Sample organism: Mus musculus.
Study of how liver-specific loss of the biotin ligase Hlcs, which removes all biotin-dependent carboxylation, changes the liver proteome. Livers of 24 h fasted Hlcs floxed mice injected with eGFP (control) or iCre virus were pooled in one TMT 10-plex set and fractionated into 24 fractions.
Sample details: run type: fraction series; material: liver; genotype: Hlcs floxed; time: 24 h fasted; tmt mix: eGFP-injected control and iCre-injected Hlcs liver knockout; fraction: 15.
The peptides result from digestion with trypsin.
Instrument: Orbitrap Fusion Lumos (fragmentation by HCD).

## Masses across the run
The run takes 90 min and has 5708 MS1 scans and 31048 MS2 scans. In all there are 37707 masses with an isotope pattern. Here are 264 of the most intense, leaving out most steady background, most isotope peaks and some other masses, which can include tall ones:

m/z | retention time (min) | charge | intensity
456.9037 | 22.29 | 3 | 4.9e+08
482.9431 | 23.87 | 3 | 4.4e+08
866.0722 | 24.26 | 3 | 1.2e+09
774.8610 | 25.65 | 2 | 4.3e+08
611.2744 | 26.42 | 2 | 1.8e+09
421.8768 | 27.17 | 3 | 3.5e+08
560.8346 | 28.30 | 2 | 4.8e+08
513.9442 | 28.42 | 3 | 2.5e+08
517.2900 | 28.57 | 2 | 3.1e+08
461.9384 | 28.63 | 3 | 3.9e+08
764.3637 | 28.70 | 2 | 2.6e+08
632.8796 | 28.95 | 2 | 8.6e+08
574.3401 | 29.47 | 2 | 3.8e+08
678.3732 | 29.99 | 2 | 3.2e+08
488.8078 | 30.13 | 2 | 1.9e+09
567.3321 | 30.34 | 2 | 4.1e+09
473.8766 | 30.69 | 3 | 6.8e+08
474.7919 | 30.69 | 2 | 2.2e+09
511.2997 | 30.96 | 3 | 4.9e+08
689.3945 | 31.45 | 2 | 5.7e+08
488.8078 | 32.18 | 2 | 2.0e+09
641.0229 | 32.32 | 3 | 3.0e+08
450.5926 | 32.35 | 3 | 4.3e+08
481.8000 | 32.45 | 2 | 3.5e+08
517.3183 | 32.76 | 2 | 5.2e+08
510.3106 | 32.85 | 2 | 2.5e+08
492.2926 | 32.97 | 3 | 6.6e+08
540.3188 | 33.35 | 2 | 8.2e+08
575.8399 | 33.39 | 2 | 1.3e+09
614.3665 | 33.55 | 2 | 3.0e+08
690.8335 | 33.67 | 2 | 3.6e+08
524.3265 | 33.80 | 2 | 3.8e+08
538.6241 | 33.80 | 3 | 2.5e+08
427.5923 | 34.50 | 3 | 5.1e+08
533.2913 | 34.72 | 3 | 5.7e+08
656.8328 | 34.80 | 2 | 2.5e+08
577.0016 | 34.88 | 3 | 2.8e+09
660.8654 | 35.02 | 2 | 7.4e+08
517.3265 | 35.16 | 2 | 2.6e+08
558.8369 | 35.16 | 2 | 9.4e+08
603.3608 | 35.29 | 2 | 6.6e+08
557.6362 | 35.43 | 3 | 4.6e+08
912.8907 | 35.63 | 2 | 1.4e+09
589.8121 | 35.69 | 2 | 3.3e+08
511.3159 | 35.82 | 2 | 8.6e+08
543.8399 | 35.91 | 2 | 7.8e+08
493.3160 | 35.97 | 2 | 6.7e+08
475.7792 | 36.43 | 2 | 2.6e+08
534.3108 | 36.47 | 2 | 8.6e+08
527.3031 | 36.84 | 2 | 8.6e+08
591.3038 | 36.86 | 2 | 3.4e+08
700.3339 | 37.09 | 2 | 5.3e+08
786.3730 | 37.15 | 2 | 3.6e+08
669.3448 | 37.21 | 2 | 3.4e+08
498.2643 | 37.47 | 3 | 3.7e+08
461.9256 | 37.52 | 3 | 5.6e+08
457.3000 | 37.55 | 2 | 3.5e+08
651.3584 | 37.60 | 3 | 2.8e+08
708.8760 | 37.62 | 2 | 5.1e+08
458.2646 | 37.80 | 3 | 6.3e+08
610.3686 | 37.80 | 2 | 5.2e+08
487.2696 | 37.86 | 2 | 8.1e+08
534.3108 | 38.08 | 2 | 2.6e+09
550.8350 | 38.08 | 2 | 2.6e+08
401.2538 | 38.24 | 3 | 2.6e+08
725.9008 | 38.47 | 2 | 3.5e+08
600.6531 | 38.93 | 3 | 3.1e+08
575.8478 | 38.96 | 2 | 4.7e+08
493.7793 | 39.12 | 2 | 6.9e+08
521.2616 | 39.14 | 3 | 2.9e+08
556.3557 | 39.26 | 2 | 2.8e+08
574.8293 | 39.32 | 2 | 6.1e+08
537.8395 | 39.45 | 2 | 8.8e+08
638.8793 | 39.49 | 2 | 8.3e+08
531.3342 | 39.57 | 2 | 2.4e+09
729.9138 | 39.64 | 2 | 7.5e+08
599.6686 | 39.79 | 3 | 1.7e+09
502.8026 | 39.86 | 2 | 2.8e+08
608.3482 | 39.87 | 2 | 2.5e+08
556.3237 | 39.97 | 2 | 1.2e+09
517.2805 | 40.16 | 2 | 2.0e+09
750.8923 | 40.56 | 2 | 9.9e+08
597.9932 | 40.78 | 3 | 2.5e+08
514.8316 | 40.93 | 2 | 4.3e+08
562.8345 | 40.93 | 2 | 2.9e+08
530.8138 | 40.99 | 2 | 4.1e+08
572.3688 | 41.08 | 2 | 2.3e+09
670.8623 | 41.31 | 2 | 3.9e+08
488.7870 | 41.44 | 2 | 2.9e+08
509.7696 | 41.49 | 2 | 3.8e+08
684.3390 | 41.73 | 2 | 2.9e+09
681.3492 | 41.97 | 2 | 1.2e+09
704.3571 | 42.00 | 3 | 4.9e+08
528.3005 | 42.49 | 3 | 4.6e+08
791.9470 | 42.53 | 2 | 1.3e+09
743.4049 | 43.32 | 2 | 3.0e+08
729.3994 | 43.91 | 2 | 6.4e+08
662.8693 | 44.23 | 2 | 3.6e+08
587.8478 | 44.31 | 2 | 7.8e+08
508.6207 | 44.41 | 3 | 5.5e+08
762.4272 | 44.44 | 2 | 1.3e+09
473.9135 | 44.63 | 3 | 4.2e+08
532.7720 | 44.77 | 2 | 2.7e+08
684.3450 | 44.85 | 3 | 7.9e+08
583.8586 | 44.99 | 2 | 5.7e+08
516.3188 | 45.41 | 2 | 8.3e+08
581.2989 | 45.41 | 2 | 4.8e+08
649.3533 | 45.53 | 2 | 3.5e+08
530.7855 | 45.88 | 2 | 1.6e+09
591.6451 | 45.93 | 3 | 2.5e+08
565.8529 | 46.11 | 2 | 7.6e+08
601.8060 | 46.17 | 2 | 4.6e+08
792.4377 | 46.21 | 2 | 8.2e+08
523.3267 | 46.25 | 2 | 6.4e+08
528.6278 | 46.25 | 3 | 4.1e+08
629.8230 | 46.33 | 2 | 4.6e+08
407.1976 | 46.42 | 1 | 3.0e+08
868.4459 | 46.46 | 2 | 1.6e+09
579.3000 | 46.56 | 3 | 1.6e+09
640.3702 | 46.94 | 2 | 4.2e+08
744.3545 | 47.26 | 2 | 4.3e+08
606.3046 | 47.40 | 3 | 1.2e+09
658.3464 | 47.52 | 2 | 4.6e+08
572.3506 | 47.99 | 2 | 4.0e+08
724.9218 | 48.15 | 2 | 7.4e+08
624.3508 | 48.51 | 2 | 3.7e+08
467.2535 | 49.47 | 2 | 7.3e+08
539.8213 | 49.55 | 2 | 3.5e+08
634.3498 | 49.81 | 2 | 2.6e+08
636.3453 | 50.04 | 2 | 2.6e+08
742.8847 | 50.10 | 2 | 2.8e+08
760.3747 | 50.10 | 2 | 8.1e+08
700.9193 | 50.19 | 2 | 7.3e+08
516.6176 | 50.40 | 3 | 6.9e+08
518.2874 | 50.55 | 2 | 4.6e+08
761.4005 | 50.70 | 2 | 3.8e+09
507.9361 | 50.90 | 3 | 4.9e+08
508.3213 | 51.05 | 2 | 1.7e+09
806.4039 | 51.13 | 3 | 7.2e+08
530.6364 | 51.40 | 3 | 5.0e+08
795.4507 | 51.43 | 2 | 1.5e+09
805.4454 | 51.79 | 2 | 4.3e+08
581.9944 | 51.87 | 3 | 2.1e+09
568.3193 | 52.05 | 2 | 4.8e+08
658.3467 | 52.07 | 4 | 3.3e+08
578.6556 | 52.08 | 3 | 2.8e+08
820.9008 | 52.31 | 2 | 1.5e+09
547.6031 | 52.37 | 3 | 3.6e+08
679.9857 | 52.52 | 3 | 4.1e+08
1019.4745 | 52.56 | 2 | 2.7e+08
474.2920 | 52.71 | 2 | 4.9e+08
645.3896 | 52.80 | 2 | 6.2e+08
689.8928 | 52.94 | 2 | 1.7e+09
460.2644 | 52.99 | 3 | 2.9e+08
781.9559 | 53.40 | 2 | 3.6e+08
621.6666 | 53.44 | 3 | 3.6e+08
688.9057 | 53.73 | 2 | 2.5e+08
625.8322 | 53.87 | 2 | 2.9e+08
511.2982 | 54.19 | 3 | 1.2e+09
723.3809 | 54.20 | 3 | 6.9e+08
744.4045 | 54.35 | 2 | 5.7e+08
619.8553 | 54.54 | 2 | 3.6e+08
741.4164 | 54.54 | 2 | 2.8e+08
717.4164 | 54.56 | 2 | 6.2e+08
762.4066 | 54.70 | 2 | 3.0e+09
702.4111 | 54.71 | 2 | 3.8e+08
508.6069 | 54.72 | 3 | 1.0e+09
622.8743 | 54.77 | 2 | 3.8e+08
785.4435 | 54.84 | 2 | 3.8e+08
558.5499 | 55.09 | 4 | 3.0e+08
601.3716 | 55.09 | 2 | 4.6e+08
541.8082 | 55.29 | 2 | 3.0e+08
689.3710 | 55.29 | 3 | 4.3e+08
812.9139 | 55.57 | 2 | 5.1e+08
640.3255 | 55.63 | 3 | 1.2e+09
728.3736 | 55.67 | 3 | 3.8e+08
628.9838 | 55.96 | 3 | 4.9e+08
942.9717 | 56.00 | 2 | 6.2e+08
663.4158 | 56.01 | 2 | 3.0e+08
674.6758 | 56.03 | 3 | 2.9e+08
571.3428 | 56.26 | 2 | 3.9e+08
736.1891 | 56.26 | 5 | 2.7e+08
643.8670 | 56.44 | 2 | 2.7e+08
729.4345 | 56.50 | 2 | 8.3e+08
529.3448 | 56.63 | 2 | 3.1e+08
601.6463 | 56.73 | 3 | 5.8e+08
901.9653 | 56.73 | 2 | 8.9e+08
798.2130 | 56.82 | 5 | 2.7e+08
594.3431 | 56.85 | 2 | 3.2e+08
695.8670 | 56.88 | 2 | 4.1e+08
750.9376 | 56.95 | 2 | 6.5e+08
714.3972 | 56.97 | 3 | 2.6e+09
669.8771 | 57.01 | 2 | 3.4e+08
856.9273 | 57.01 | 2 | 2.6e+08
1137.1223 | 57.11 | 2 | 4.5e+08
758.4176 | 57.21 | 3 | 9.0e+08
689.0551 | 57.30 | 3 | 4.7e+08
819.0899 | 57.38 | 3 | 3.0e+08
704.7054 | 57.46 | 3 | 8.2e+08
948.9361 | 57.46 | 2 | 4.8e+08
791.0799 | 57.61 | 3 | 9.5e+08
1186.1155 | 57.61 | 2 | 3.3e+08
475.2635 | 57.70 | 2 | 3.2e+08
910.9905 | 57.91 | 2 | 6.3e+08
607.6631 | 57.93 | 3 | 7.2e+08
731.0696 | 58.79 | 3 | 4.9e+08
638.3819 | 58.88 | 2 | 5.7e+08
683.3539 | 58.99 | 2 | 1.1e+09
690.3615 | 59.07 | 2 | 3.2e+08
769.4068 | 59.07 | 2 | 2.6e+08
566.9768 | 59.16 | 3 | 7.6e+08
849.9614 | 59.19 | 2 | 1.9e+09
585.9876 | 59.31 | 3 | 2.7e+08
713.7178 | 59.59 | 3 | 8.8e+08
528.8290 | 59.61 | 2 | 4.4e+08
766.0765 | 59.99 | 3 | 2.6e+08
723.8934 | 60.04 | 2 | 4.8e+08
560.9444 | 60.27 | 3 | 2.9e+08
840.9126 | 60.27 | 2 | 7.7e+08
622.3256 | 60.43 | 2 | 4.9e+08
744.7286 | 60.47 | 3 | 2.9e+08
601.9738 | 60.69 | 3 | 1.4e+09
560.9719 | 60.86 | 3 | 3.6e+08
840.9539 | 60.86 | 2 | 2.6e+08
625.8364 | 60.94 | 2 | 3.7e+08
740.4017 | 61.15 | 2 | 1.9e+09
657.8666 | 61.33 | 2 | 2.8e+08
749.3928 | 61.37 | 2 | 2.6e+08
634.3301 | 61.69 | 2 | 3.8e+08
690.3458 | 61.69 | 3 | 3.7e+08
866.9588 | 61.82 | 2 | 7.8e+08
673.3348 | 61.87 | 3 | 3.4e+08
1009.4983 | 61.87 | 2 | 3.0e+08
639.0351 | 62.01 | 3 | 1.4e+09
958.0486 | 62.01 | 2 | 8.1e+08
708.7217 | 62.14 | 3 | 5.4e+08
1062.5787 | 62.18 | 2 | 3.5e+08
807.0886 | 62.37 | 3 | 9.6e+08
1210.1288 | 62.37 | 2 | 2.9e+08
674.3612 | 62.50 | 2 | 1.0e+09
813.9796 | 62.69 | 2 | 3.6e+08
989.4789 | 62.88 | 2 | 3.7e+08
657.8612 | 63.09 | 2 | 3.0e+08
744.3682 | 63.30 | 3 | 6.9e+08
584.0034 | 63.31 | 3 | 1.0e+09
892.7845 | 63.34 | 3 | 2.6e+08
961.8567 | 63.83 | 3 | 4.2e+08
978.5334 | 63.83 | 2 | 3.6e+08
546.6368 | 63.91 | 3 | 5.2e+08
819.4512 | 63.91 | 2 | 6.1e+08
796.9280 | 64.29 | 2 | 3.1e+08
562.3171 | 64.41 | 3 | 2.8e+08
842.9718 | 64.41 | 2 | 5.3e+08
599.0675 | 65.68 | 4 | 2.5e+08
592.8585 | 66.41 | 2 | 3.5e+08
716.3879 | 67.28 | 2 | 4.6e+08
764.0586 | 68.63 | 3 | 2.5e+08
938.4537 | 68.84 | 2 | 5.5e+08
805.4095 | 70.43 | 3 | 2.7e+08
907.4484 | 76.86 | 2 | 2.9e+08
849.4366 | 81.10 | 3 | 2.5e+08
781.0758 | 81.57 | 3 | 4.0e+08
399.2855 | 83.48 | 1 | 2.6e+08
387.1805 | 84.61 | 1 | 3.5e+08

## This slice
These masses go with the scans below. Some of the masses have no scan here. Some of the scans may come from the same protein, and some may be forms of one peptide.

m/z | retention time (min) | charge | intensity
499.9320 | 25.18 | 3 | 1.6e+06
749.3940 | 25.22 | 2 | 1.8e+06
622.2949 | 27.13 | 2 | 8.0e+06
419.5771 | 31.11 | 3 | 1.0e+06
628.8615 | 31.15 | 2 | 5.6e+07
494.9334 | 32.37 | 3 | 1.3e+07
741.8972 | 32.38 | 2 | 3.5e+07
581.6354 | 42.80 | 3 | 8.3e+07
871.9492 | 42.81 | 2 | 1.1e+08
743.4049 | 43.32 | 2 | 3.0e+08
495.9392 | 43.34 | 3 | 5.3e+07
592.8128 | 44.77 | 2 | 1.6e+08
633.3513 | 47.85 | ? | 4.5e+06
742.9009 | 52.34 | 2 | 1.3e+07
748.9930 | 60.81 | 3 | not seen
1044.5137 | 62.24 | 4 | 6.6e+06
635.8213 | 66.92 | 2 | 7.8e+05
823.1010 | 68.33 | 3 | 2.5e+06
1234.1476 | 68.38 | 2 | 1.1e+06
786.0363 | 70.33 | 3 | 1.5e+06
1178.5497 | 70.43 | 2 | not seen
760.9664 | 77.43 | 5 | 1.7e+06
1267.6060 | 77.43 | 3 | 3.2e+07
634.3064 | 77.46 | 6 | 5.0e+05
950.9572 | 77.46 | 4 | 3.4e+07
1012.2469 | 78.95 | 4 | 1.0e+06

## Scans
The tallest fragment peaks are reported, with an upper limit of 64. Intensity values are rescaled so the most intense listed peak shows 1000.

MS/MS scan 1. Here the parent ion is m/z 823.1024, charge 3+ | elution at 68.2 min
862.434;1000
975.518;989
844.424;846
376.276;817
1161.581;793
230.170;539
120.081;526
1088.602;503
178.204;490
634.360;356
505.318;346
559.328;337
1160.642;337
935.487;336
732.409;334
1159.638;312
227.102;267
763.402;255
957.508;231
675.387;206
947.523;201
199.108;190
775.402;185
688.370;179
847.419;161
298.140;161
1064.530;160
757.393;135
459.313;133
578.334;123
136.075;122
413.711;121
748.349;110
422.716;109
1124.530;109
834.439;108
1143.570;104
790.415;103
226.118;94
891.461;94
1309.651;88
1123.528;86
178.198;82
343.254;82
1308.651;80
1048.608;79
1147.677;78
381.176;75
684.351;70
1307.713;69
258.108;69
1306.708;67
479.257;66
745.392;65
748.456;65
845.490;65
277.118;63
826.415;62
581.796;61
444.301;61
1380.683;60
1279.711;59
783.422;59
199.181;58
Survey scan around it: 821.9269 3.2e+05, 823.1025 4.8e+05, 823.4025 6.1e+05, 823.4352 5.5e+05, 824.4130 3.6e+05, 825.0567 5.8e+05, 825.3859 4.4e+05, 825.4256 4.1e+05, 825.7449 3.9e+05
Candidates:
- [+229.1629]-LTDESSLLAFPEATEEEK[+229.1629]: confident
Peak identities:
ion	m/z
imm. F	120.081
PE-CO internal	199.108
PE internal	227.102
tag ion	230.170
PEA internal	298.140
b1	343.254
y1	376.276
b2	444.301
y2	505.318
b3	559.328
y3	634.360
b4	688.370
y4-H2O	745.392
b5-H2O	757.393
y4	763.402
b5	775.402
a6	834.439
b6-H2O	844.424
y5-NH3	847.419
b6	862.434
y6	935.487
a7	947.523
b7-H2O	957.508
b7	975.518
y7	1064.530
b8	1088.602
y8-H2O	1143.570
b9	1159.638
b9 isotope	1160.642
y8	1161.581
b10	1306.708
b10 isotope	1307.713
y9	1308.651
y9 isotope	1309.651

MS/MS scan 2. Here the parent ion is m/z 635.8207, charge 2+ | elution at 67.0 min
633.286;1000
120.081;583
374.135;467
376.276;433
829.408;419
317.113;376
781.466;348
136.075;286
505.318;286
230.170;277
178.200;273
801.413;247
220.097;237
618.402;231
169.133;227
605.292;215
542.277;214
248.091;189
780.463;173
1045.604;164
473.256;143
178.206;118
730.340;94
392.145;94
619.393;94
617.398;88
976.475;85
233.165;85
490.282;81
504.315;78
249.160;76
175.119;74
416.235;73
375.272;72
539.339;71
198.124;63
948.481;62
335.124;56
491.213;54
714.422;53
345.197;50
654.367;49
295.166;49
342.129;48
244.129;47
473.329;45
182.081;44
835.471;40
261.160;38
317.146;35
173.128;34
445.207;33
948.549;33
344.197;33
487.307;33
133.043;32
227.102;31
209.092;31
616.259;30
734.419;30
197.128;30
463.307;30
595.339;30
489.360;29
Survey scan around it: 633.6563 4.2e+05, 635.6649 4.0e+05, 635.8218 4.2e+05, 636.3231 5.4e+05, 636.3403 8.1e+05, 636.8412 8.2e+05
Candidates:
- [+229.1629]-DAGC[+57.0215]PVFLY: confident
Peak identities:
ion	m/z
imm. F	120.081
imm. C(cam)	133.043
imm. Y	136.075
y1	182.081
tag ion	230.170
y2	295.166
PVF internal	344.197
b1	345.197
b2	416.235
b3	473.256
a4	605.292
b4	633.286
b5	730.340
a6	801.413
b6	829.408
a7	948.481
b7	976.475

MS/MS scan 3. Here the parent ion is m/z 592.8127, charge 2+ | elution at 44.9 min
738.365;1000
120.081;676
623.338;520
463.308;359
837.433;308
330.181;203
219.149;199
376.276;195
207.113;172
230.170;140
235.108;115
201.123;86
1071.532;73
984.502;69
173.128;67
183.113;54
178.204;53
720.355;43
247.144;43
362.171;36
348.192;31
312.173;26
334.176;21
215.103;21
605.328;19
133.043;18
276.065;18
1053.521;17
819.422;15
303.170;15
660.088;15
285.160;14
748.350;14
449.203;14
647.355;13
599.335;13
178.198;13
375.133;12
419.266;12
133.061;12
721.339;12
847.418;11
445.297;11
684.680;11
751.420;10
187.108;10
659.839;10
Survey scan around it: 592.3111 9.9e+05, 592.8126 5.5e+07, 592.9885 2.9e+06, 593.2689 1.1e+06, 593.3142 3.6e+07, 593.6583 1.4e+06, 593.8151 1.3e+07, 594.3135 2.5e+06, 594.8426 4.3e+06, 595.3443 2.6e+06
Candidates:
- [+229.1629]-M[+15.9949]GGAC[+57.0215]SK[+229.1629]: possible
Peak identities:
ion	m/z
imm. C(cam)	133.043
tag ion	230.170
y1	376.276
y2-H2O	445.297
y2	463.308
y3-H2O	605.328
y3	623.338

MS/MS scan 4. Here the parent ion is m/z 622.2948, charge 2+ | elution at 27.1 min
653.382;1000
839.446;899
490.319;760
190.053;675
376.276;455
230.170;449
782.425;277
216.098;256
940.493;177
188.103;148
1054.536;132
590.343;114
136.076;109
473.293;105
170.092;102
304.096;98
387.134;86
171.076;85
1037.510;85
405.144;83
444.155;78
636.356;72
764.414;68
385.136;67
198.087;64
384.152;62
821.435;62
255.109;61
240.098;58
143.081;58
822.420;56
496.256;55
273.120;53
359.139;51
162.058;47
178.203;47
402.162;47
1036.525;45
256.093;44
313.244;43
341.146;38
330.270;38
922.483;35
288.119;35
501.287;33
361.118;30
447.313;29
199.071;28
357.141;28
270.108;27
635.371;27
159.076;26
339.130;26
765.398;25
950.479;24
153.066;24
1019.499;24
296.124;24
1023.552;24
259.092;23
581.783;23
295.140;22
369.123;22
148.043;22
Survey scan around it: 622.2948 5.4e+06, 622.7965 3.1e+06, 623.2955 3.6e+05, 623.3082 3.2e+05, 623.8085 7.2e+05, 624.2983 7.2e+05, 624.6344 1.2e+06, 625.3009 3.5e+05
Candidates:
- [+42.0106]-M[+15.9949]NTGEYNK[+229.1629]: confident
Peak identities:
ion	m/z
imm. Y	136.076
TG internal	159.076
a1	162.058
NT-CO internal	188.103
b1	190.053
NT-H2O internal	198.087
NT internal	216.098
tag ion	230.170
b2-CH4SO	240.098
NTG-H2O internal	255.109
TGE-H2O internal	270.108
NTG internal	273.120
TGE internal	288.119
b2	304.096
b3-CH4SO	341.146
y1	376.276
b3-H2O	387.134
NTGE internal	402.162
b3	405.144
b4-H2O	444.155
y2-NH3	473.293
y2	490.319
y3-H2O	635.371
y3-NH3	636.356
y3	653.382
y4-H2O	764.414
y4-NH3	765.398
y4	782.425
y5-H2O	821.435
y5-NH3	822.420
y5	839.446
y6-H2O	922.483
y6	940.493
y7-H2O	1036.525
y7-NH3	1037.510
y7	1054.536

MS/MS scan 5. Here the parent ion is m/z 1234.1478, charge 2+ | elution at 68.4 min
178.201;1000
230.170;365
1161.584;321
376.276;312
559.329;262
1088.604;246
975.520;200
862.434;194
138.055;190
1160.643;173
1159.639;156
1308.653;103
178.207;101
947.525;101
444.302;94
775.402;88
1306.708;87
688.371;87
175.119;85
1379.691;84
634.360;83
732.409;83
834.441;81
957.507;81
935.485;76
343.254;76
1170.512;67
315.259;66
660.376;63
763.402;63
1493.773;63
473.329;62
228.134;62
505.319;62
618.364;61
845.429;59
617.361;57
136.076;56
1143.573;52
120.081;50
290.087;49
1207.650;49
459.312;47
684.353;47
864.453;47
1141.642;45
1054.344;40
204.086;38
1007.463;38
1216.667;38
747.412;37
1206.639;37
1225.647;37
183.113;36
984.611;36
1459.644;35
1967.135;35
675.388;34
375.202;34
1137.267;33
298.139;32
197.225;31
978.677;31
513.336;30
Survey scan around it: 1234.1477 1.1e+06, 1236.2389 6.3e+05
The same neutral mass as scan 1, at another charge and at about the same time. The peaks in common include that scan's b10, y1, y2, y3, y4, y6, y8 and y9.
Candidates:
- [+229.1629]-LTDESSLLAFPEATEEEK[+229.1629]: confident
Peak identities:
ion	m/z
imm. F	120.081
tag ion	230.170
PEA internal	298.139
a1	315.259
b1	343.254
y1	376.276
b2	444.302
y2	505.319
b3	559.329
y3	634.360
a4	660.376
b4	688.371
a5	747.412
y4	763.402
b5	775.402
a6	834.441
b6	862.434
y5	864.453
y6	935.485
a7	947.525
b7-H2O	957.507
b7	975.520
b8	1088.604
y8-H2O	1143.573
b9	1159.639
b9 isotope	1160.643
y8	1161.584
b10	1306.708
y9	1308.653
y10	1379.691

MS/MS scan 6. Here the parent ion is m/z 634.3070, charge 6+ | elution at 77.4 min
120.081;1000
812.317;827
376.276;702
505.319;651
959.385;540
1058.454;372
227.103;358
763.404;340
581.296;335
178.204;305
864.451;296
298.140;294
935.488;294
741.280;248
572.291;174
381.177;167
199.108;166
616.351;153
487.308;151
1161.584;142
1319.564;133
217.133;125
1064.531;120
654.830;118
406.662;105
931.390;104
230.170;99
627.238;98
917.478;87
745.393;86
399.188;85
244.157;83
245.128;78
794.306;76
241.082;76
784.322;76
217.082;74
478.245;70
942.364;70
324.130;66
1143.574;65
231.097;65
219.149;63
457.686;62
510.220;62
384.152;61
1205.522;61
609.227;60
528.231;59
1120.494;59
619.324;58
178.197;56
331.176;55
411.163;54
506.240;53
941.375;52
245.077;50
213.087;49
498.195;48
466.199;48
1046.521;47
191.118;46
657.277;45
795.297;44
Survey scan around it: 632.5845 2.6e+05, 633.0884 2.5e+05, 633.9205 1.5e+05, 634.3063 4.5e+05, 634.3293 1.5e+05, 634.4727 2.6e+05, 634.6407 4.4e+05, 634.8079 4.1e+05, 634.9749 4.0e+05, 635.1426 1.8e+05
Against scan 1, the neutral mass is about 1333.51 Da heavier. Recurring here: that scan's y1, y2, y4, y6, y7 and y8.
Candidates:
- ADHSSENAFVFGGPFLTDESSLLAFPEATEEEK[+229.1629]: confident
Peak identities:
ion	m/z
imm. F	120.081
PE-CO internal	199.108
TE-H2O internal	213.087
SE internal	217.082
PF-CO internal	217.133
PE internal	227.103
tag ion	230.170
TE internal	231.097
y2-H2O^2+	244.157
DE internal	245.077
PF internal	245.128
PEA internal	298.140
b3	324.130
y1	376.276
PEAT internal	399.188
b8^2+	406.662
b4	411.163
y2-H2O	487.308
b5	498.195
y2	505.319
PEATE internal	528.231
y8-H2O^2+	572.291
y8^2+	581.296
b6-H2O	609.227
y3-H2O	616.351
b6	627.238
y9^2+	654.830
PEATEE internal	657.277
b7	741.280
y4-H2O	745.393
y4	763.404
a8	784.322
b8-H2O	794.306
b8-NH3	795.297
b8	812.317
y5	864.451
y6-H2O	917.478
a9	931.390
y6	935.488
b9-H2O	941.375
b9-NH3	942.364
b9	959.385
y7-H2O	1046.521
b10	1058.454
y7	1064.531
y8-H2O	1143.574
y8	1161.584
b11	1205.522
b13	1319.564

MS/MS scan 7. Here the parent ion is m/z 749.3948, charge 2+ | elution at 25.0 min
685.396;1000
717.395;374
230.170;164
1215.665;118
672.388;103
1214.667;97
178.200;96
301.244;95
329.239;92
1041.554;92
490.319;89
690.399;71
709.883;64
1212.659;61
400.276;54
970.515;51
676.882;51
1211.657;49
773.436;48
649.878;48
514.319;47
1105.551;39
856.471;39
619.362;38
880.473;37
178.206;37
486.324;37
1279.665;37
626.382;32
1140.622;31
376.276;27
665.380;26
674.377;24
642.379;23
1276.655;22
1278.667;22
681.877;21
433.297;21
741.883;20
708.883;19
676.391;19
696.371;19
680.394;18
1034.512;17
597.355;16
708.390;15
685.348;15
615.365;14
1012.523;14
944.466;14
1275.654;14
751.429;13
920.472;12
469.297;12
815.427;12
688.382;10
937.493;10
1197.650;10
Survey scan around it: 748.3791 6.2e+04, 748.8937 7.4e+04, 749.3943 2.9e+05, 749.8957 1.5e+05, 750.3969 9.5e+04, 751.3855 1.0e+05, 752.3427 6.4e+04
Candidates:
- [+229.1629]-VANM[+15.9949]M[+15.9949]AEGGK[+229.1629]: confident
Peak identities:
ion	m/z
tag ion	230.170
a1	301.244
b1	329.239
y1	376.276
b2	400.276
y2	433.297
a3	486.324
y3	490.319
b3	514.319
b4-CH4SO	597.355
y4	619.362
y5-H2O	672.388
y5	690.399
p-CH4SO^2+	717.395
y6-CH4SO	773.436
b6-CH4SO	815.427
y7-CH4SO	920.472
b7-CH4SO	944.466
y8-CH4SO	1034.512
y9-CH4SO	1105.551

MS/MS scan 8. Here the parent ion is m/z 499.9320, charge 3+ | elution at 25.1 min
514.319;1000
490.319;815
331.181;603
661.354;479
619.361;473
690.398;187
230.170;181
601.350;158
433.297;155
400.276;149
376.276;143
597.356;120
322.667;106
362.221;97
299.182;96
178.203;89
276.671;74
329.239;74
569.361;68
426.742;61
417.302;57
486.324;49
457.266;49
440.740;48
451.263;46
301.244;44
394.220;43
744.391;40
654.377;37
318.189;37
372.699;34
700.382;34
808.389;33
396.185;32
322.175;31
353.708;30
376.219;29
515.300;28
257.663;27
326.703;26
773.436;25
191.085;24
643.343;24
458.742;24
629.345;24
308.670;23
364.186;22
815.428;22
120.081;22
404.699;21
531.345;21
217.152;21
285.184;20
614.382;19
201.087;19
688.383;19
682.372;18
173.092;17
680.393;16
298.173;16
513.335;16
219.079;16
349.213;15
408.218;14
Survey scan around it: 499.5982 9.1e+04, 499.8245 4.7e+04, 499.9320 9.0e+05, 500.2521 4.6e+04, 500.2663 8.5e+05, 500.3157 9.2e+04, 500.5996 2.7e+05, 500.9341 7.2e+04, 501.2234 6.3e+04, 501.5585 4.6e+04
Same neutral mass as scan 7, in a different charge state and at about the same time. Shared peaks include scan 7's b1, b2, b3, y1, y2, y3, y4 and y5.
Candidates:
- [+229.1629]-VANM[+15.9949]M[+15.9949]AEGGK[+229.1629]: confident
Peak identities:
ion	m/z
AE-CO internal	173.092
M[+15.9949]A-CO internal	191.085
AE internal	201.087
y2^2+	217.152
M[+15.9949]A internal	219.079
tag ion	230.170
a1	301.244
b1	329.239
y1	376.276
b2	400.276
y2	433.297
a3	486.324
y3	490.319
b3	514.319
b4-CH4SO	597.356
y4-H2O	601.350
y4	619.361
b4-H2O	643.343
b4	661.354
y5	690.398
b5-CH4SO	744.391
y6-CH4SO	773.436
b5	808.389
b6-CH4SO	815.428

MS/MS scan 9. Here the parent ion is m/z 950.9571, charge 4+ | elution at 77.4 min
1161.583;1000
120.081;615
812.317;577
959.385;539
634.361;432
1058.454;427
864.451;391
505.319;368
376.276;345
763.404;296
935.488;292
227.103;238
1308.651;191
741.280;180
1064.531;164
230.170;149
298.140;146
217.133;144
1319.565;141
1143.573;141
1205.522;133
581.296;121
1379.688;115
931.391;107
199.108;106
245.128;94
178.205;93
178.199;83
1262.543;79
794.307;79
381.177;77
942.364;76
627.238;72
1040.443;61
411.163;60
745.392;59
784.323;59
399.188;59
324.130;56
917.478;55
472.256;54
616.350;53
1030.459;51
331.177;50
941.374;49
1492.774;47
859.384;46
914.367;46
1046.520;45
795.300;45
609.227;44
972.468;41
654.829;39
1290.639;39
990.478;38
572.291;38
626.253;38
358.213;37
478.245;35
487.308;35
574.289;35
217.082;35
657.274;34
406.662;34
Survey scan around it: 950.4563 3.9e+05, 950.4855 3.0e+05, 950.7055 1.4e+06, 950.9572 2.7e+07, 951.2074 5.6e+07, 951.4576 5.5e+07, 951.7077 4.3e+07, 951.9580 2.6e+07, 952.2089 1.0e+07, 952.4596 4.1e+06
Same neutral mass as scan 6, in a different charge state and at about the same time. Recurring here: scan 6's y2, y4, y5, y6, y7, y8, y8^2+ and y9^2+.
Candidates:
- ADHSSENAFVFGGPFLTDESSLLAFPEATEEEK[+229.1629]: confident
Peak identities:
ion	m/z
imm. F	120.081
PE-CO internal	199.108
SE internal	217.082
PF-CO internal	217.133
PE internal	227.103
tag ion	230.170
PF internal	245.128
PEA internal	298.140
b3	324.130
PFL internal	358.213
y1	376.276
PEAT internal	399.188
b8^2+	406.662
b4	411.163
y2-H2O	487.308
y2	505.319
y8-H2O^2+	572.291
PFLTD internal	574.289
y8^2+	581.296
b6-H2O	609.227
y3-H2O	616.350
b6	627.238
y3	634.361
y9^2+	654.829
PEATEE internal	657.274
b7	741.280
y4-H2O	745.392
y4	763.404
a8	784.323
b8-H2O	794.307
b8	812.317
y5	864.451
y6-H2O	917.478
a9	931.391
y6	935.488
b9-H2O	941.374
b9-NH3	942.364
b9	959.385
a10	1030.459
b10-H2O	1040.443
y7-H2O	1046.520
b10	1058.454
y7	1064.531
y8-H2O	1143.573
y8	1161.583
b11	1205.522
b12	1262.543
y9-H2O	1290.639
y9	1308.651
b13	1319.565
y10	1379.688
y11	1492.774

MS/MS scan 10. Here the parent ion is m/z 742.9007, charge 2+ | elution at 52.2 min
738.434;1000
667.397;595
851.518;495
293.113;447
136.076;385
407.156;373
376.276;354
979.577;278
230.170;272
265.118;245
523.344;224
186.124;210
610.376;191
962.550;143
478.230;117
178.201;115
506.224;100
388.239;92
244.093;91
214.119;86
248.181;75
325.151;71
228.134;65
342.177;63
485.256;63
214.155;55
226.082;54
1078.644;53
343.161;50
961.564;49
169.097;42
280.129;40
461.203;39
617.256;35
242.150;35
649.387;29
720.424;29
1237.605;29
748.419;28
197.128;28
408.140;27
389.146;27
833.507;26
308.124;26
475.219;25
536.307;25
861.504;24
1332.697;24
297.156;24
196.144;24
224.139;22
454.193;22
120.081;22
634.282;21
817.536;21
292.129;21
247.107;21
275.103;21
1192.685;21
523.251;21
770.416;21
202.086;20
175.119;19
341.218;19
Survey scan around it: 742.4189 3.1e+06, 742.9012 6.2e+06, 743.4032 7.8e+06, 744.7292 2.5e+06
Candidates:
- YENVQIAGSFK[+229.1629]: confident
Peak identities:
ion	m/z
imm. F	120.081
imm. Y	136.076
NV-CO internal	186.124
NV internal	214.119
QI-CO internal	214.155
EN-H2O internal	226.082
VQ internal	228.134
tag ion	230.170
QI internal	242.150
EN internal	244.093
a2	265.118
b2-H2O	275.103
GSF internal	292.129
b2	293.113
ENV-H2O internal	325.151
VQI internal	341.218
NVQ internal	342.177
ENV internal	343.161
y1	376.276
b3-H2O	389.146
b3	407.156
a4	478.230
b4	506.224
y2	523.344
y3	610.376
b5-NH3	617.256
b5	634.282
y4-H2O	649.387
y4	667.397
y5-H2O	720.424
y5	738.434
y6-H2O	833.507
y6	851.518
y7-H2O	961.564
y7-NH3	962.550
y7	979.577
y8	1078.644
y9	1192.685

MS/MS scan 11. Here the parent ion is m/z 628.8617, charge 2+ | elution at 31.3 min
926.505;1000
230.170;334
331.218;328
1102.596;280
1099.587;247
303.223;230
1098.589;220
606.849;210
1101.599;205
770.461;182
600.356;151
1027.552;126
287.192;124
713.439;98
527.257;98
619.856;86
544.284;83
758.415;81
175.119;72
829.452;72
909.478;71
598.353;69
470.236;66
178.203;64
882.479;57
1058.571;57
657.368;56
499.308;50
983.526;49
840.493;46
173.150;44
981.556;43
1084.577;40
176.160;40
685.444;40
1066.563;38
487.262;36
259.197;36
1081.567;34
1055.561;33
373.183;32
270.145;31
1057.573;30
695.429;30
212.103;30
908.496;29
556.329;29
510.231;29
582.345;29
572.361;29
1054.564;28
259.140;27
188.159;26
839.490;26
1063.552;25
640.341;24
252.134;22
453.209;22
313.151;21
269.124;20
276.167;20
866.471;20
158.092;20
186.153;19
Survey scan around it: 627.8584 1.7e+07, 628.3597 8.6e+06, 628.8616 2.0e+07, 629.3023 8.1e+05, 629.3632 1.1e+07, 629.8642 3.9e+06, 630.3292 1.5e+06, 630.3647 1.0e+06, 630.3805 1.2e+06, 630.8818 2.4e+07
Candidates:
- [+229.1629]-TPATLGPNTR: confident
Peak identities:
ion	m/z
y1-NH3	158.092
y1	175.119
PN internal	212.103
tag ion	230.170
PAT-H2O internal	252.134
y2-NH3	259.140
GPN internal	269.124
PAT internal	270.145
y2	276.167
a1	303.223
PNT internal	313.151
b1	331.218
y3-NH3	373.183
y4-NH3	470.236
y4	487.262
b3	499.308
y5-NH3	527.257
y5	544.284
a4	572.361
b4-H2O	582.345
b4	600.356
p-H2O^2+	619.856
y6-NH3	640.341
y6	657.368
a5	685.444
b5-H2O	695.429
b5	713.439
y7	758.415
b6	770.461
y8	829.452
y9-H2O	908.496
y9-NH3	909.478
y9	926.505
b8	981.556

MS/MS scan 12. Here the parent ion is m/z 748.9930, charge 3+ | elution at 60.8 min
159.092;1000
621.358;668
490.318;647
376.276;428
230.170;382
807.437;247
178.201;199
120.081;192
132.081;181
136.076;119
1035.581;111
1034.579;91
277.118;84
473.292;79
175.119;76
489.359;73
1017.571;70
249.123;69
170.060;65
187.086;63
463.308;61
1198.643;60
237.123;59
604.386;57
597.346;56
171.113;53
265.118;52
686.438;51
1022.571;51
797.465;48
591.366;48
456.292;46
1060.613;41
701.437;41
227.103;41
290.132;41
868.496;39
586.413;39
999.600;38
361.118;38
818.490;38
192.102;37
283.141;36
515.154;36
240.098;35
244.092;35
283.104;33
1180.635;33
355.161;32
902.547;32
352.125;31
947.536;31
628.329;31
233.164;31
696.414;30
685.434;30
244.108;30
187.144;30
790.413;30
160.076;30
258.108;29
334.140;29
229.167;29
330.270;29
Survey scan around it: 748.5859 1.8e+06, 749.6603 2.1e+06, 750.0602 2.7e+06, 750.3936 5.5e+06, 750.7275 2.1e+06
Candidates:
- FEGNC[+57.0215]AEQDGSGWWMNK[+229.1629]: probable
Peak identities:
ion	m/z
imm. F	120.081
imm. W	159.092
tag ion	230.170
EQ-H2O internal	240.098
QD internal	244.092
GW internal	244.108
a2	249.123
EQ internal	258.108
b2	277.118
b3	334.140
C[+57.0215]AE internal	361.118
y1	376.276
y2-NH3	473.292
y2	490.318
y3	621.358
y4-NH3	790.413
y4	807.437

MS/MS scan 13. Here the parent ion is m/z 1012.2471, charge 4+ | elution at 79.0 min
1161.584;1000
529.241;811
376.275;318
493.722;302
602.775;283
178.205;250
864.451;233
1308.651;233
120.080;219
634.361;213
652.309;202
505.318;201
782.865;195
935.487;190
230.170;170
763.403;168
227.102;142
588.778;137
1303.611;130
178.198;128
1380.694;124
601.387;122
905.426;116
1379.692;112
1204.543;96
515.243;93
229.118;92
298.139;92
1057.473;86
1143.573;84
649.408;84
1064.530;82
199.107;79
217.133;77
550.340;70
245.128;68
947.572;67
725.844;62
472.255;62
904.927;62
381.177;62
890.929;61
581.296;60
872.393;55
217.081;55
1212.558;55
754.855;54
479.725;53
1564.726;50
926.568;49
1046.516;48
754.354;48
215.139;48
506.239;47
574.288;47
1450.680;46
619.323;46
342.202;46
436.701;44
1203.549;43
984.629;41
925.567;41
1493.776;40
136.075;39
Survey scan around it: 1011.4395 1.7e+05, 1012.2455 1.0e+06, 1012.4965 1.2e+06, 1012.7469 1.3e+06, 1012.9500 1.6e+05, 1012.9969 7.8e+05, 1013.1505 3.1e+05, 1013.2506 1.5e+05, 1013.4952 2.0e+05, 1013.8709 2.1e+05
Compared with scan 9, this peptide measures about 245.16 Da heavier. Recurring here: that scan's y4, y5, y6, y7, y8, y8^2+, y9 and y10. Moved by the same mass, divided by the ion's charge: that scan's b6 to 872.393, b8 to 1057.473, b8^2+ to 529.241, b9 to 1204.543, b10 to 1303.611.
Candidates:
- [+229.1629]-ADH[+15.9949]SSENAFVFGGPFLTDESSLLAFPEATEEEK[+229.1629]: likely
Peak identities:
ion	m/z
imm. F	120.080
PE-CO internal	199.107
LT internal	215.139
SE internal	217.081
PF-CO internal	217.133
PE internal	227.102
tag ion	230.170
PF internal	245.128
PEA internal	298.139
y1	376.275
b6^2+	436.701
b7^2+	493.722
y2	505.318
b8^2+	529.241
PFLTD internal	574.288
y8^2+	581.296
b9^2+	602.775
y3	634.361
b10^2+	652.309
b11^2+	725.844
b12^2+	754.354
b12^2+ isotope	754.855
y4	763.403
b13^2+	782.865
y5	864.451
b6	872.393
b15^2+	904.927
b15^2+ isotope	905.426
y6	935.487
y7-H2O	1046.516
b8	1057.473
y7	1064.530
y8-H2O	1143.573
y8	1161.584
b9	1204.543
b10	1303.611
y9	1308.651
y10	1379.692
y10 isotope	1380.694
b11	1450.680
b13	1564.726

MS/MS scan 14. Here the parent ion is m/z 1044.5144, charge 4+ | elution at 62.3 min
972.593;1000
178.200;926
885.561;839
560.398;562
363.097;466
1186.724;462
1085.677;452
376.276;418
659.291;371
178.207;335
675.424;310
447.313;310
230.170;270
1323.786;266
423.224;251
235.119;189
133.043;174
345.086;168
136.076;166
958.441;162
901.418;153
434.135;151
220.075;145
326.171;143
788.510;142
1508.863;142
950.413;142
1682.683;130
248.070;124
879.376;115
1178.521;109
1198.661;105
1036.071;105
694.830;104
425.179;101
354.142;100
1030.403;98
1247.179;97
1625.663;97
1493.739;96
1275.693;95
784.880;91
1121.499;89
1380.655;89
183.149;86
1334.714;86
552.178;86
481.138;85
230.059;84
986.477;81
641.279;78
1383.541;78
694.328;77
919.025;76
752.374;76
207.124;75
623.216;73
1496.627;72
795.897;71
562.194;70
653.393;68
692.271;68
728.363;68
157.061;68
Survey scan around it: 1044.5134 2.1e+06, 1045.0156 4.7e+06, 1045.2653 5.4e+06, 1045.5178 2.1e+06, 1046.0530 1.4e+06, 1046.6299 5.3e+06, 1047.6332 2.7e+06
Candidates:
- C[+57.0215]SDAAGYPHATHDLEGPPLDAYSIQGQHTISPLDLAK[+229.1629]: confident
Peak identities:
ion	m/z
a1	133.043
imm. Y	136.076
PH-CO internal	207.124
a2	220.075
b2-H2O	230.059
tag ion	230.170
PH internal	235.119
b2	248.070
PLD internal	326.171
b3-H2O	345.086
THD internal	354.142
b3	363.097
y1	376.276
PPLD internal	423.224
ATHD internal	425.179
b4	434.135
y2	447.313
y3	560.398
b6	562.194
y10-H2O^2+	653.393
PHATHD internal	659.291
y4	675.424
b13^2+	692.271
y5	788.510
y6	885.561
y15^2+	919.025
y7	972.593
b10	1030.403
y17^2+	1036.071
y8	1085.677
y9	1186.724
y20^2+	1198.661
y21^2+	1247.179
y22^2+	1275.693
y10	1323.786
b13	1383.541
b14	1496.627
y12	1508.863
b15	1625.663
b16	1682.683

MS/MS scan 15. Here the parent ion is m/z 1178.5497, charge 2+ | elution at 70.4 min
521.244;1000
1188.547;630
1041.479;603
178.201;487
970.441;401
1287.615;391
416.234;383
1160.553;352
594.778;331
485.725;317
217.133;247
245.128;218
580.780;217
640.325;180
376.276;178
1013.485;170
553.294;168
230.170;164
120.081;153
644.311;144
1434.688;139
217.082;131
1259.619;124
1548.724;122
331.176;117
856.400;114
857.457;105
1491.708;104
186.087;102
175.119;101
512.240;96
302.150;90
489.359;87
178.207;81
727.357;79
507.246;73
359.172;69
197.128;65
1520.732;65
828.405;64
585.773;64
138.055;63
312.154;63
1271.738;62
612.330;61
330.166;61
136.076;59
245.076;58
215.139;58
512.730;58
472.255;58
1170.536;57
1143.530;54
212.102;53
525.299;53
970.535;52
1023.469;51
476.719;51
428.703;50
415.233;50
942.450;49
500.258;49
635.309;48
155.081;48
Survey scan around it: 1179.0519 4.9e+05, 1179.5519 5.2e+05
Candidates:
- [+229.1629]-ADHSSENAFVFGGPFLTDES: confident
Peak identities:
ion	m/z
imm. F	120.081
GGP internal	212.102
y2-H2O	217.082
tag ion	230.170
GPF internal	302.150
LTD-H2O internal	312.154
LTD internal	330.166
FGGP internal	359.172
GPFL internal	415.233
b2	416.234
a3	525.299
b3	553.294
a4	612.330
b10-H2O^2+	635.309
b4	640.325
b10^2+	644.311
b5	727.357
a6	828.405
b6	856.400
a7	942.450
b7	970.441
a8	1013.485
b8-H2O	1023.469
b8	1041.479
a9	1160.553
b9-H2O	1170.536
b9	1188.547
a10	1259.619
b10	1287.615
b11	1434.688
b12	1491.708
a13	1520.732
b13	1548.724

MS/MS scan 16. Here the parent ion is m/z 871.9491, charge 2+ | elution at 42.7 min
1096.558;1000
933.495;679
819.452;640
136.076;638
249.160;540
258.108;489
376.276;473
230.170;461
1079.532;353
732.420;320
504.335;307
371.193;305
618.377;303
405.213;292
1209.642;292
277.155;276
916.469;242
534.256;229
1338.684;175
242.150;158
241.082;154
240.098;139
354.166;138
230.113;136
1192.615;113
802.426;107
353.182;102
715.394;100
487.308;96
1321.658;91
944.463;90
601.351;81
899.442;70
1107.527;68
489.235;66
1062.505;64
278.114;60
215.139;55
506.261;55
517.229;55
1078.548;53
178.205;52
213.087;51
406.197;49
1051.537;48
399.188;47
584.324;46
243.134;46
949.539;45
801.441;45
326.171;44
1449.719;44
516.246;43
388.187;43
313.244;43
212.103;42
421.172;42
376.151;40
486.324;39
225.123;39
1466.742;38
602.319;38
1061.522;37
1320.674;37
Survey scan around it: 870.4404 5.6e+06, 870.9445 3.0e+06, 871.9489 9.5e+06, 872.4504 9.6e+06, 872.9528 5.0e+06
Candidates:
- YLQEIYNSNNQK[+229.1629]: confident
Peak identities:
ion	m/z
imm. Y	136.076
EI-CO internal	215.139
EI-H2O internal	225.123
QE-CO internal	230.113
tag ion	230.170
QE-H2O internal	240.098
LQ internal	242.150
EI internal	243.134
a2	249.160
QE internal	258.108
b2	277.155
YN internal	278.114
LQE-H2O internal	353.182
LQE internal	371.193
y1	376.276
b3-NH3	388.187
b3	405.213
EIY internal	406.197
y2-H2O	486.324
y2-NH3	487.308
y2	504.335
a4	506.261
b4-H2O	516.246
b4-NH3	517.229
b4	534.256
y3-NH3	601.351
y3	618.377
y4-NH3	715.394
y4	732.420
y5-H2O	801.441
y5-NH3	802.426
y5	819.452
y6-NH3	916.469
y6	933.495
y7-H2O	1078.548
y7-NH3	1079.532
y7	1096.558
y8-NH3	1192.615
y8	1209.642
y9-H2O	1320.674
y9-NH3	1321.658
y9	1338.684
y10-NH3	1449.719
y10	1466.742

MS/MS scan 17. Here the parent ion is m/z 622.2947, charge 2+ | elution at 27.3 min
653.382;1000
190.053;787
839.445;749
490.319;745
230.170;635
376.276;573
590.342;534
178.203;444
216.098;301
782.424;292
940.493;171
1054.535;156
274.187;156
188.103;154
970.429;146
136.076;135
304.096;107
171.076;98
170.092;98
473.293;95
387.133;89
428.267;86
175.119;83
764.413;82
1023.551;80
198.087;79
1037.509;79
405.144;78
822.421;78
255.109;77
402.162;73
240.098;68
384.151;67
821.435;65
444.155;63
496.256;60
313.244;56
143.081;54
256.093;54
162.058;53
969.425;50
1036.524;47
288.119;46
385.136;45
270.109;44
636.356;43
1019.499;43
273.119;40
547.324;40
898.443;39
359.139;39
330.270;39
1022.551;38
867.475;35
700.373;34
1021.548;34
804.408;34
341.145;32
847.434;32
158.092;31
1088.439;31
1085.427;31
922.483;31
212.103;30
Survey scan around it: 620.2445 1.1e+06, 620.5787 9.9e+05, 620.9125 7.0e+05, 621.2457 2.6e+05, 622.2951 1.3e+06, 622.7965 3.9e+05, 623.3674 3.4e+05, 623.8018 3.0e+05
The same precursor as scan 4 and at about the same time. Shared peaks include that scan's b3, y1, y2, y3, y4, y5, y6 and y7.
Candidates:
- [+42.0106]-M[+15.9949]NTGEYNK[+229.1629]: confident
Peak identities:
ion	m/z
imm. Y	136.076
a1	162.058
NT-CO internal	188.103
b1	190.053
NT-H2O internal	198.087
NT internal	216.098
tag ion	230.170
b2-CH4SO	240.098
NTG-H2O internal	255.109
TGE-H2O internal	270.109
NTG internal	273.119
TGE internal	288.119
b2	304.096
b3-CH4SO	341.145
y1	376.276
b3-H2O	387.133
NTGE internal	402.162
b3	405.144
b4-H2O	444.155
y2-NH3	473.293
y2	490.319
y3-NH3	636.356
y3	653.382
y4-H2O	764.413
y4	782.424
y5-H2O	821.435
y5-NH3	822.421
y5	839.445
y6-H2O	922.483
y6	940.493
y7-H2O	1036.524
y7-NH3	1037.509
y7	1054.535

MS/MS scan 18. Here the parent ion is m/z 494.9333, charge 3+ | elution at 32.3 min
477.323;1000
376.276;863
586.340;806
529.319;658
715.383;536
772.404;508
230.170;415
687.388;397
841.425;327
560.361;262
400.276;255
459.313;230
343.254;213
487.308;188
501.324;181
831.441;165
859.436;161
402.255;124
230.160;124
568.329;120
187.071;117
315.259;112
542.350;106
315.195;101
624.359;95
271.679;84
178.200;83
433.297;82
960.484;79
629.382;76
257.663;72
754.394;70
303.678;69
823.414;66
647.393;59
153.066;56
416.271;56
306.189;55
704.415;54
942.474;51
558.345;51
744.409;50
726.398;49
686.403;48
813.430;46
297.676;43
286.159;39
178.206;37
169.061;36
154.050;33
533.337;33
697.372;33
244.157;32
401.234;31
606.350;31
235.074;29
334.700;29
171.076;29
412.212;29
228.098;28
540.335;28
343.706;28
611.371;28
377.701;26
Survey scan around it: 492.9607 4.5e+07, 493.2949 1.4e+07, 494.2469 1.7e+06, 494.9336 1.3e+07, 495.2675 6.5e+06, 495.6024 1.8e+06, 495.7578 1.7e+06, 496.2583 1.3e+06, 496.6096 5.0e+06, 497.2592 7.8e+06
Candidates:
- [+229.1629]-LGEGEGSM[+15.9949]TK[+229.1629]: confident
Peak identities:
ion	m/z
GE-H2O internal	169.061
GE internal	187.071
y2-H2O^2+	230.160
tag ion	230.170
SM[+15.9949] internal	235.074
y3-H2O^2+	303.678
a1	315.259
b1	343.254
y1	376.276
b2	400.276
y2-H2O	459.313
y2	477.323
a3	501.324
b3	529.319
a4	558.345
y3-CH4SO	560.361
b4-H2O	568.329
b4	586.340
y3-H2O	606.350
y3	624.359
y4-CH4SO	647.393
a5	687.388
b5-H2O	697.372
y5-CH4SO	704.415
b5	715.383
a6	744.409
b6-H2O	754.394
b6	772.404
a7	831.441
b7-H2O	841.425
b7	859.436
b8-CH4SO	942.474

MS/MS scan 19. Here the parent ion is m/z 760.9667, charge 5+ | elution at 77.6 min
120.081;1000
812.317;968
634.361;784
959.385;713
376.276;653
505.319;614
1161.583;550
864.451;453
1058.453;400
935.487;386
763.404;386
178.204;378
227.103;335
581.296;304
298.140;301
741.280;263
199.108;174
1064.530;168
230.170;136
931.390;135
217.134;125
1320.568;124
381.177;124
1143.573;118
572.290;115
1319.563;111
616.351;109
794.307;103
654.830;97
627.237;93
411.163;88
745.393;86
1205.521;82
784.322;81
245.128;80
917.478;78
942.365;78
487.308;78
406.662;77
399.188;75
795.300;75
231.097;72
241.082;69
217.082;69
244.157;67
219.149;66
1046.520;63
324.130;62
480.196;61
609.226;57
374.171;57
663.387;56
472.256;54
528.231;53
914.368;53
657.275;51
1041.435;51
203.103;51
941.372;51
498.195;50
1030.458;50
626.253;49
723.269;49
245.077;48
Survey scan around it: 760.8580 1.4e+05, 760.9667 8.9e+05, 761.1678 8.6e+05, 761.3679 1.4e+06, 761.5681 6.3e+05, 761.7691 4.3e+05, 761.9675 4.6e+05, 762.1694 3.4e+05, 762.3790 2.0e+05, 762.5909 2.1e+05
The same neutral mass as scan 6, at another charge and at about the same time. The peaks in common include scan 6's y2, y4, y5, y6, y7, y8, y8^2+ and y9^2+.
Candidates:
- ADHSSENAFVFGGPFLTDESSLLAFPEATEEEK[+229.1629]: confident
Peak identities:
ion	m/z
imm. F	120.081
PE-CO internal	199.108
TE-CO internal	203.103
SE internal	217.082
PF-CO internal	217.134
PE internal	227.103
tag ion	230.170
TE internal	231.097
y2-H2O^2+	244.157
DE internal	245.077
PF internal	245.128
PEA internal	298.140
b3	324.130
FPE internal	374.171
y1	376.276
PEAT internal	399.188
b8^2+	406.662
b4	411.163
b9^2+	480.196
y2-H2O	487.308
b5	498.195
y2	505.319
PEATE internal	528.231
y8-H2O^2+	572.290
y8^2+	581.296
b6-H2O	609.226
y3-H2O	616.351
b6	627.237
y3	634.361
y9^2+	654.830
PEATEE internal	657.275
b7-H2O	723.269
b7	741.280
y4-H2O	745.393
y4	763.404
a8	784.322
b8-H2O	794.307
b8	812.317
y5	864.451
y6-H2O	917.478
a9	931.390
y6	935.487
b9-H2O	941.372
b9-NH3	942.365
b9	959.385
a10	1030.458
b10-NH3	1041.435
y7-H2O	1046.520
b10	1058.453
y7	1064.530
y8-H2O	1143.573
y8	1161.583
b11	1205.521
b13	1319.563
b13 isotope	1320.568

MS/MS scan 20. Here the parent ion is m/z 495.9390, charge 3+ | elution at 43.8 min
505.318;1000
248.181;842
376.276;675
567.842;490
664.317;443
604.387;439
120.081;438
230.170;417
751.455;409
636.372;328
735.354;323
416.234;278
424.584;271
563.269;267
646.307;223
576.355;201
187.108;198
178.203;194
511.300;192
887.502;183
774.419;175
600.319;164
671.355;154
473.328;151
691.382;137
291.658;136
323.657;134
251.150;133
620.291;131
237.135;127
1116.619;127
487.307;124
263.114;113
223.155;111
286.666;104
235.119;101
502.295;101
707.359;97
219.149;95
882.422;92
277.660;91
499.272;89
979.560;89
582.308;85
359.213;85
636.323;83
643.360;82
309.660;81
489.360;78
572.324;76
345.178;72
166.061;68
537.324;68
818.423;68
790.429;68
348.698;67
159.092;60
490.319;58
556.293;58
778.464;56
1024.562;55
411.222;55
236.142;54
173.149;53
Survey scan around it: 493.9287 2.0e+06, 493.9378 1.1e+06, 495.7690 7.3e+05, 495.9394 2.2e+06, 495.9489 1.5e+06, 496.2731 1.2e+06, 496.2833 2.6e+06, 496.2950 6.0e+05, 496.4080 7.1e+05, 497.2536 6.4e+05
Candidates:
- [+229.1629]-EGM[+15.9949]TAFVEK[+229.1629]: confident
Peak identities:
ion	m/z
imm. F	120.081
tag ion	230.170
b1	359.213
y1	376.276
b2	416.234
y2-H2O	487.307
b3-CH4SO	499.272
y2	505.318
b3	563.269
b4-CH4SO	600.319
y3	604.387
a4	636.323
b4-H2O	646.307
b4	664.317
b5-CH4SO	671.355
a5	707.359
b5	735.354
y4	751.455
b6-CH4SO	818.423
b6	882.422

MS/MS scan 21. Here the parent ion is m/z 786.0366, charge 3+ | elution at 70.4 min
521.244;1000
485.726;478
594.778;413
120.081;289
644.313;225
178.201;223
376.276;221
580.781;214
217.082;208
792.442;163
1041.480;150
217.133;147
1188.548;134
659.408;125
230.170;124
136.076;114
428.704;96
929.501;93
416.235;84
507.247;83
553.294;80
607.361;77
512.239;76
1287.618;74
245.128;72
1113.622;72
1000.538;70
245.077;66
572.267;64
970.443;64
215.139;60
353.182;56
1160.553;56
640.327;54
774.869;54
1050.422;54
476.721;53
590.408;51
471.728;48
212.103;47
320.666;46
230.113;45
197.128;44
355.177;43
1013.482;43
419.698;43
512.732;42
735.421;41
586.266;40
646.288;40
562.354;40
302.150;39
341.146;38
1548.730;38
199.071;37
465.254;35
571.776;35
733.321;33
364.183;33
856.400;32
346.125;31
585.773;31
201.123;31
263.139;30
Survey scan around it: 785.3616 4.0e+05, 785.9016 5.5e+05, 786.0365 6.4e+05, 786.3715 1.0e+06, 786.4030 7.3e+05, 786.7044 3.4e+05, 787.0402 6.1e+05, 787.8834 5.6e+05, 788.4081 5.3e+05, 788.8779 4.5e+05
Same neutral mass as scan 15, in a different charge state and at about the same time. Shared peaks include scan 15's b4, b6, b7, b8, b9, b10, b10^2+ and b13.
Candidates:
- [+229.1629]-ADHSSENAFVFGGPFLTDES: confident
Peak identities:
ion	m/z
imm. F	120.081
LT-H2O internal	197.128
GGP internal	212.103
LT internal	215.139
y2-H2O	217.082
PF-CO internal	217.133
tag ion	230.170
DE internal	245.077
PF internal	245.128
GPF internal	302.150
b4^2+	320.666
TDE internal	346.125
b5-H2O^2+	355.177
b5^2+	364.183
b2	416.235
b6-H2O^2+	419.698
b6^2+	428.704
b7-H2O^2+	476.721
b7^2+	485.726
b8-H2O^2+	512.239
b8-NH3^2+	512.732
b8^2+	521.244
b3	553.294
b9-H2O^2+	585.773
b9-NH3^2+	586.266
b9^2+	594.778
b4	640.327
b10^2+	644.313
b13^2+	774.869
b6	856.400
b7	970.443
a8	1013.482
b8	1041.480
a9	1160.553
b9	1188.548
b10	1287.618
b13	1548.730

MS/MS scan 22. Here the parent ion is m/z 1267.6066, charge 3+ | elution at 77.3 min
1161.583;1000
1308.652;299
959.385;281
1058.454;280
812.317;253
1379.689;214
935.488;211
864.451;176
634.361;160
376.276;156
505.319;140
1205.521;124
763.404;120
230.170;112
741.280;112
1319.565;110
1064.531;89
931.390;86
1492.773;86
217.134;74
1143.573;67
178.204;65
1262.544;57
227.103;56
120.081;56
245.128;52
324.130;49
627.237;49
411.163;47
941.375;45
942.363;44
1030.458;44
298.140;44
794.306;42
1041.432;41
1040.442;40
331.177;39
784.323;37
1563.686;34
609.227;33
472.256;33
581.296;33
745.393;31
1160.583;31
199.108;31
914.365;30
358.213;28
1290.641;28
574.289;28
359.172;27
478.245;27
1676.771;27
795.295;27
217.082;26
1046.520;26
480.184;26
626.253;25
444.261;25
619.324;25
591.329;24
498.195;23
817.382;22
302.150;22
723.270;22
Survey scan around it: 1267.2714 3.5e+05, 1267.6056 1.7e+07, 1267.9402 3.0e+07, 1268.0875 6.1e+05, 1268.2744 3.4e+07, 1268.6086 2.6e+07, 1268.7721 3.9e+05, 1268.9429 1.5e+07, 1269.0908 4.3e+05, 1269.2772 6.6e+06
Same neutral mass as scan 6, in a different charge state and at about the same time. The peaks in common include scan 6's y1, y2, y4, y5, y6, y7, y8 and y8^2+.
Candidates:
- ADHSSENAFVFGGPFLTDESSLLAFPEATEEEK[+229.1629]: confident
Peak identities:
ion	m/z
imm. F	120.081
PE-CO internal	199.108
SE internal	217.082
PF-CO internal	217.134
PE internal	227.103
tag ion	230.170
PF internal	245.128
PEA internal	298.140
GPF internal	302.150
b3	324.130
PFL internal	358.213
FGGP internal	359.172
y1	376.276
b4	411.163
b5-H2O	480.184
b5	498.195
y2	505.319
PFLTD internal	574.289
y8^2+	581.296
b6-H2O	609.227
b6	627.237
y3	634.361
b7-H2O	723.270
b7	741.280
y4-H2O	745.393
y4	763.404
a8	784.323
b8-H2O	794.306
b8-NH3	795.295
b8	812.317
y5	864.451
a9	931.390
y6	935.488
b9-H2O	941.375
b9-NH3	942.363
b9	959.385
a10	1030.458
b10-H2O	1040.442
b10-NH3	1041.432
y7-H2O	1046.520
b10	1058.454
y7	1064.531
y8-H2O	1143.573
y8	1161.583
b11	1205.521
b12	1262.544
y9-H2O	1290.641
y9	1308.652
b13	1319.565
y10	1379.689
y11	1492.773
b15	1563.686
b16	1676.771

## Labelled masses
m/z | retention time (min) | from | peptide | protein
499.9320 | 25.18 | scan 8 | [+229.1629]-VANM[+15.9949]M[+15.9949]AEGGK[+229.1629] | Plbd1
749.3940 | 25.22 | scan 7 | [+229.1629]-VANM[+15.9949]M[+15.9949]AEGGK[+229.1629] | Plbd1
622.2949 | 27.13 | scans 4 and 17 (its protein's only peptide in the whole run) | [+42.0106]-M[+15.9949]NTGEYNK[+229.1629] | Clec4g (rests on one peptide)
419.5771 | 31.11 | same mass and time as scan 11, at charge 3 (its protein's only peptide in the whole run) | [+229.1629]-TPATLGPNTR | Ugt2b36 (rests on one peptide)
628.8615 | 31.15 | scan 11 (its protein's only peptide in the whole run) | [+229.1629]-TPATLGPNTR | Ugt2b36 (rests on one peptide)
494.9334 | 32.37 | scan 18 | [+229.1629]-LGEGEGSM[+15.9949]TK[+229.1629] | Snx5 (or a close relative)
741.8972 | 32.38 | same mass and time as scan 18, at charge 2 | [+229.1629]-LGEGEGSM[+15.9949]TK[+229.1629] | Snx5 (or a close relative)
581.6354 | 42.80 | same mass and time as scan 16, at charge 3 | YLQEIYNSNNQK[+229.1629] | Fgg
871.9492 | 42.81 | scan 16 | YLQEIYNSNNQK[+229.1629] | Fgg
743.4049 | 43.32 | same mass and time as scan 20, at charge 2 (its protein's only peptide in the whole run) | [+229.1629]-EGM[+15.9949]TAFVEK[+229.1629] | Echs1 (rests on one peptide)
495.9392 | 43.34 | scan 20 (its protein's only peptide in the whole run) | [+229.1629]-EGM[+15.9949]TAFVEK[+229.1629] | Echs1 (rests on one peptide)
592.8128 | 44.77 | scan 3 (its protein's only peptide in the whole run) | [+229.1629]-M[+15.9949]GGAC[+57.0215]SK[+229.1629] (only a guess) | Uncharacterized protein (Q9D4J2), if the peptide is right (rests on one peptide)
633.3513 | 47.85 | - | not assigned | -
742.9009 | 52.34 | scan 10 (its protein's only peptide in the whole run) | YENVQIAGSFK[+229.1629] | Sdsl (rests on one peptide)
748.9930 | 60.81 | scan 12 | FEGNC[+57.0215]AEQDGSGWWMNK[+229.1629] | Fgg
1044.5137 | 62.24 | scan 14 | C[+57.0215]SDAAGYPHATHDLEGPPLDAYSIQGQHTISPLDLAK[+229.1629] | Pcbp1
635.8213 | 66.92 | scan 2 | [+229.1629]-DAGC[+57.0215]PVFLY | Ces3a (or a close relative)
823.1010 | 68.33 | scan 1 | [+229.1629]-LTDESSLLAFPEATEEEK[+229.1629] | Ces3a (or a close relative)
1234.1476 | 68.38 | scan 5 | [+229.1629]-LTDESSLLAFPEATEEEK[+229.1629] | Ces3a (or a close relative)
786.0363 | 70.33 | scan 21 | [+229.1629]-ADHSSENAFVFGGPFLTDES | Ces3a
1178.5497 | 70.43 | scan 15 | [+229.1629]-ADHSSENAFVFGGPFLTDES | Ces3a
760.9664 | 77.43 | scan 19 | ADHSSENAFVFGGPFLTDESSLLAFPEATEEEK[+229.1629] | Ces3a
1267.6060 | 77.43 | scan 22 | ADHSSENAFVFGGPFLTDESSLLAFPEATEEEK[+229.1629] | Ces3a
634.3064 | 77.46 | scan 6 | ADHSSENAFVFGGPFLTDESSLLAFPEATEEEK[+229.1629] | Ces3a
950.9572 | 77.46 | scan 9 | ADHSSENAFVFGGPFLTDESSLLAFPEATEEEK[+229.1629] | Ces3a
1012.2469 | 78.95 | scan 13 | [+229.1629]-ADH[+15.9949]SSENAFVFGGPFLTDESSLLAFPEATEEEK[+229.1629] (uncertain) | Ces3a, if the peptide is right

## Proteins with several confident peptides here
- Scans 1, 2, 5, 6, 9, 15, 19, 21 and 22: 4 peptides of Carboxylesterase 3A (Ces3a, Q63880). These scans cover residues 431-439 and 458-490 of its 571 residues. 2 of the peptides could also come from a close relative. Scan 13 may belong here too.
- Scans 12 and 16: 2 peptides of Fibrinogen gamma chain (Fgg, Q8VCM7). These scans cover residues 134-145 and 347-363 of its 436 residues.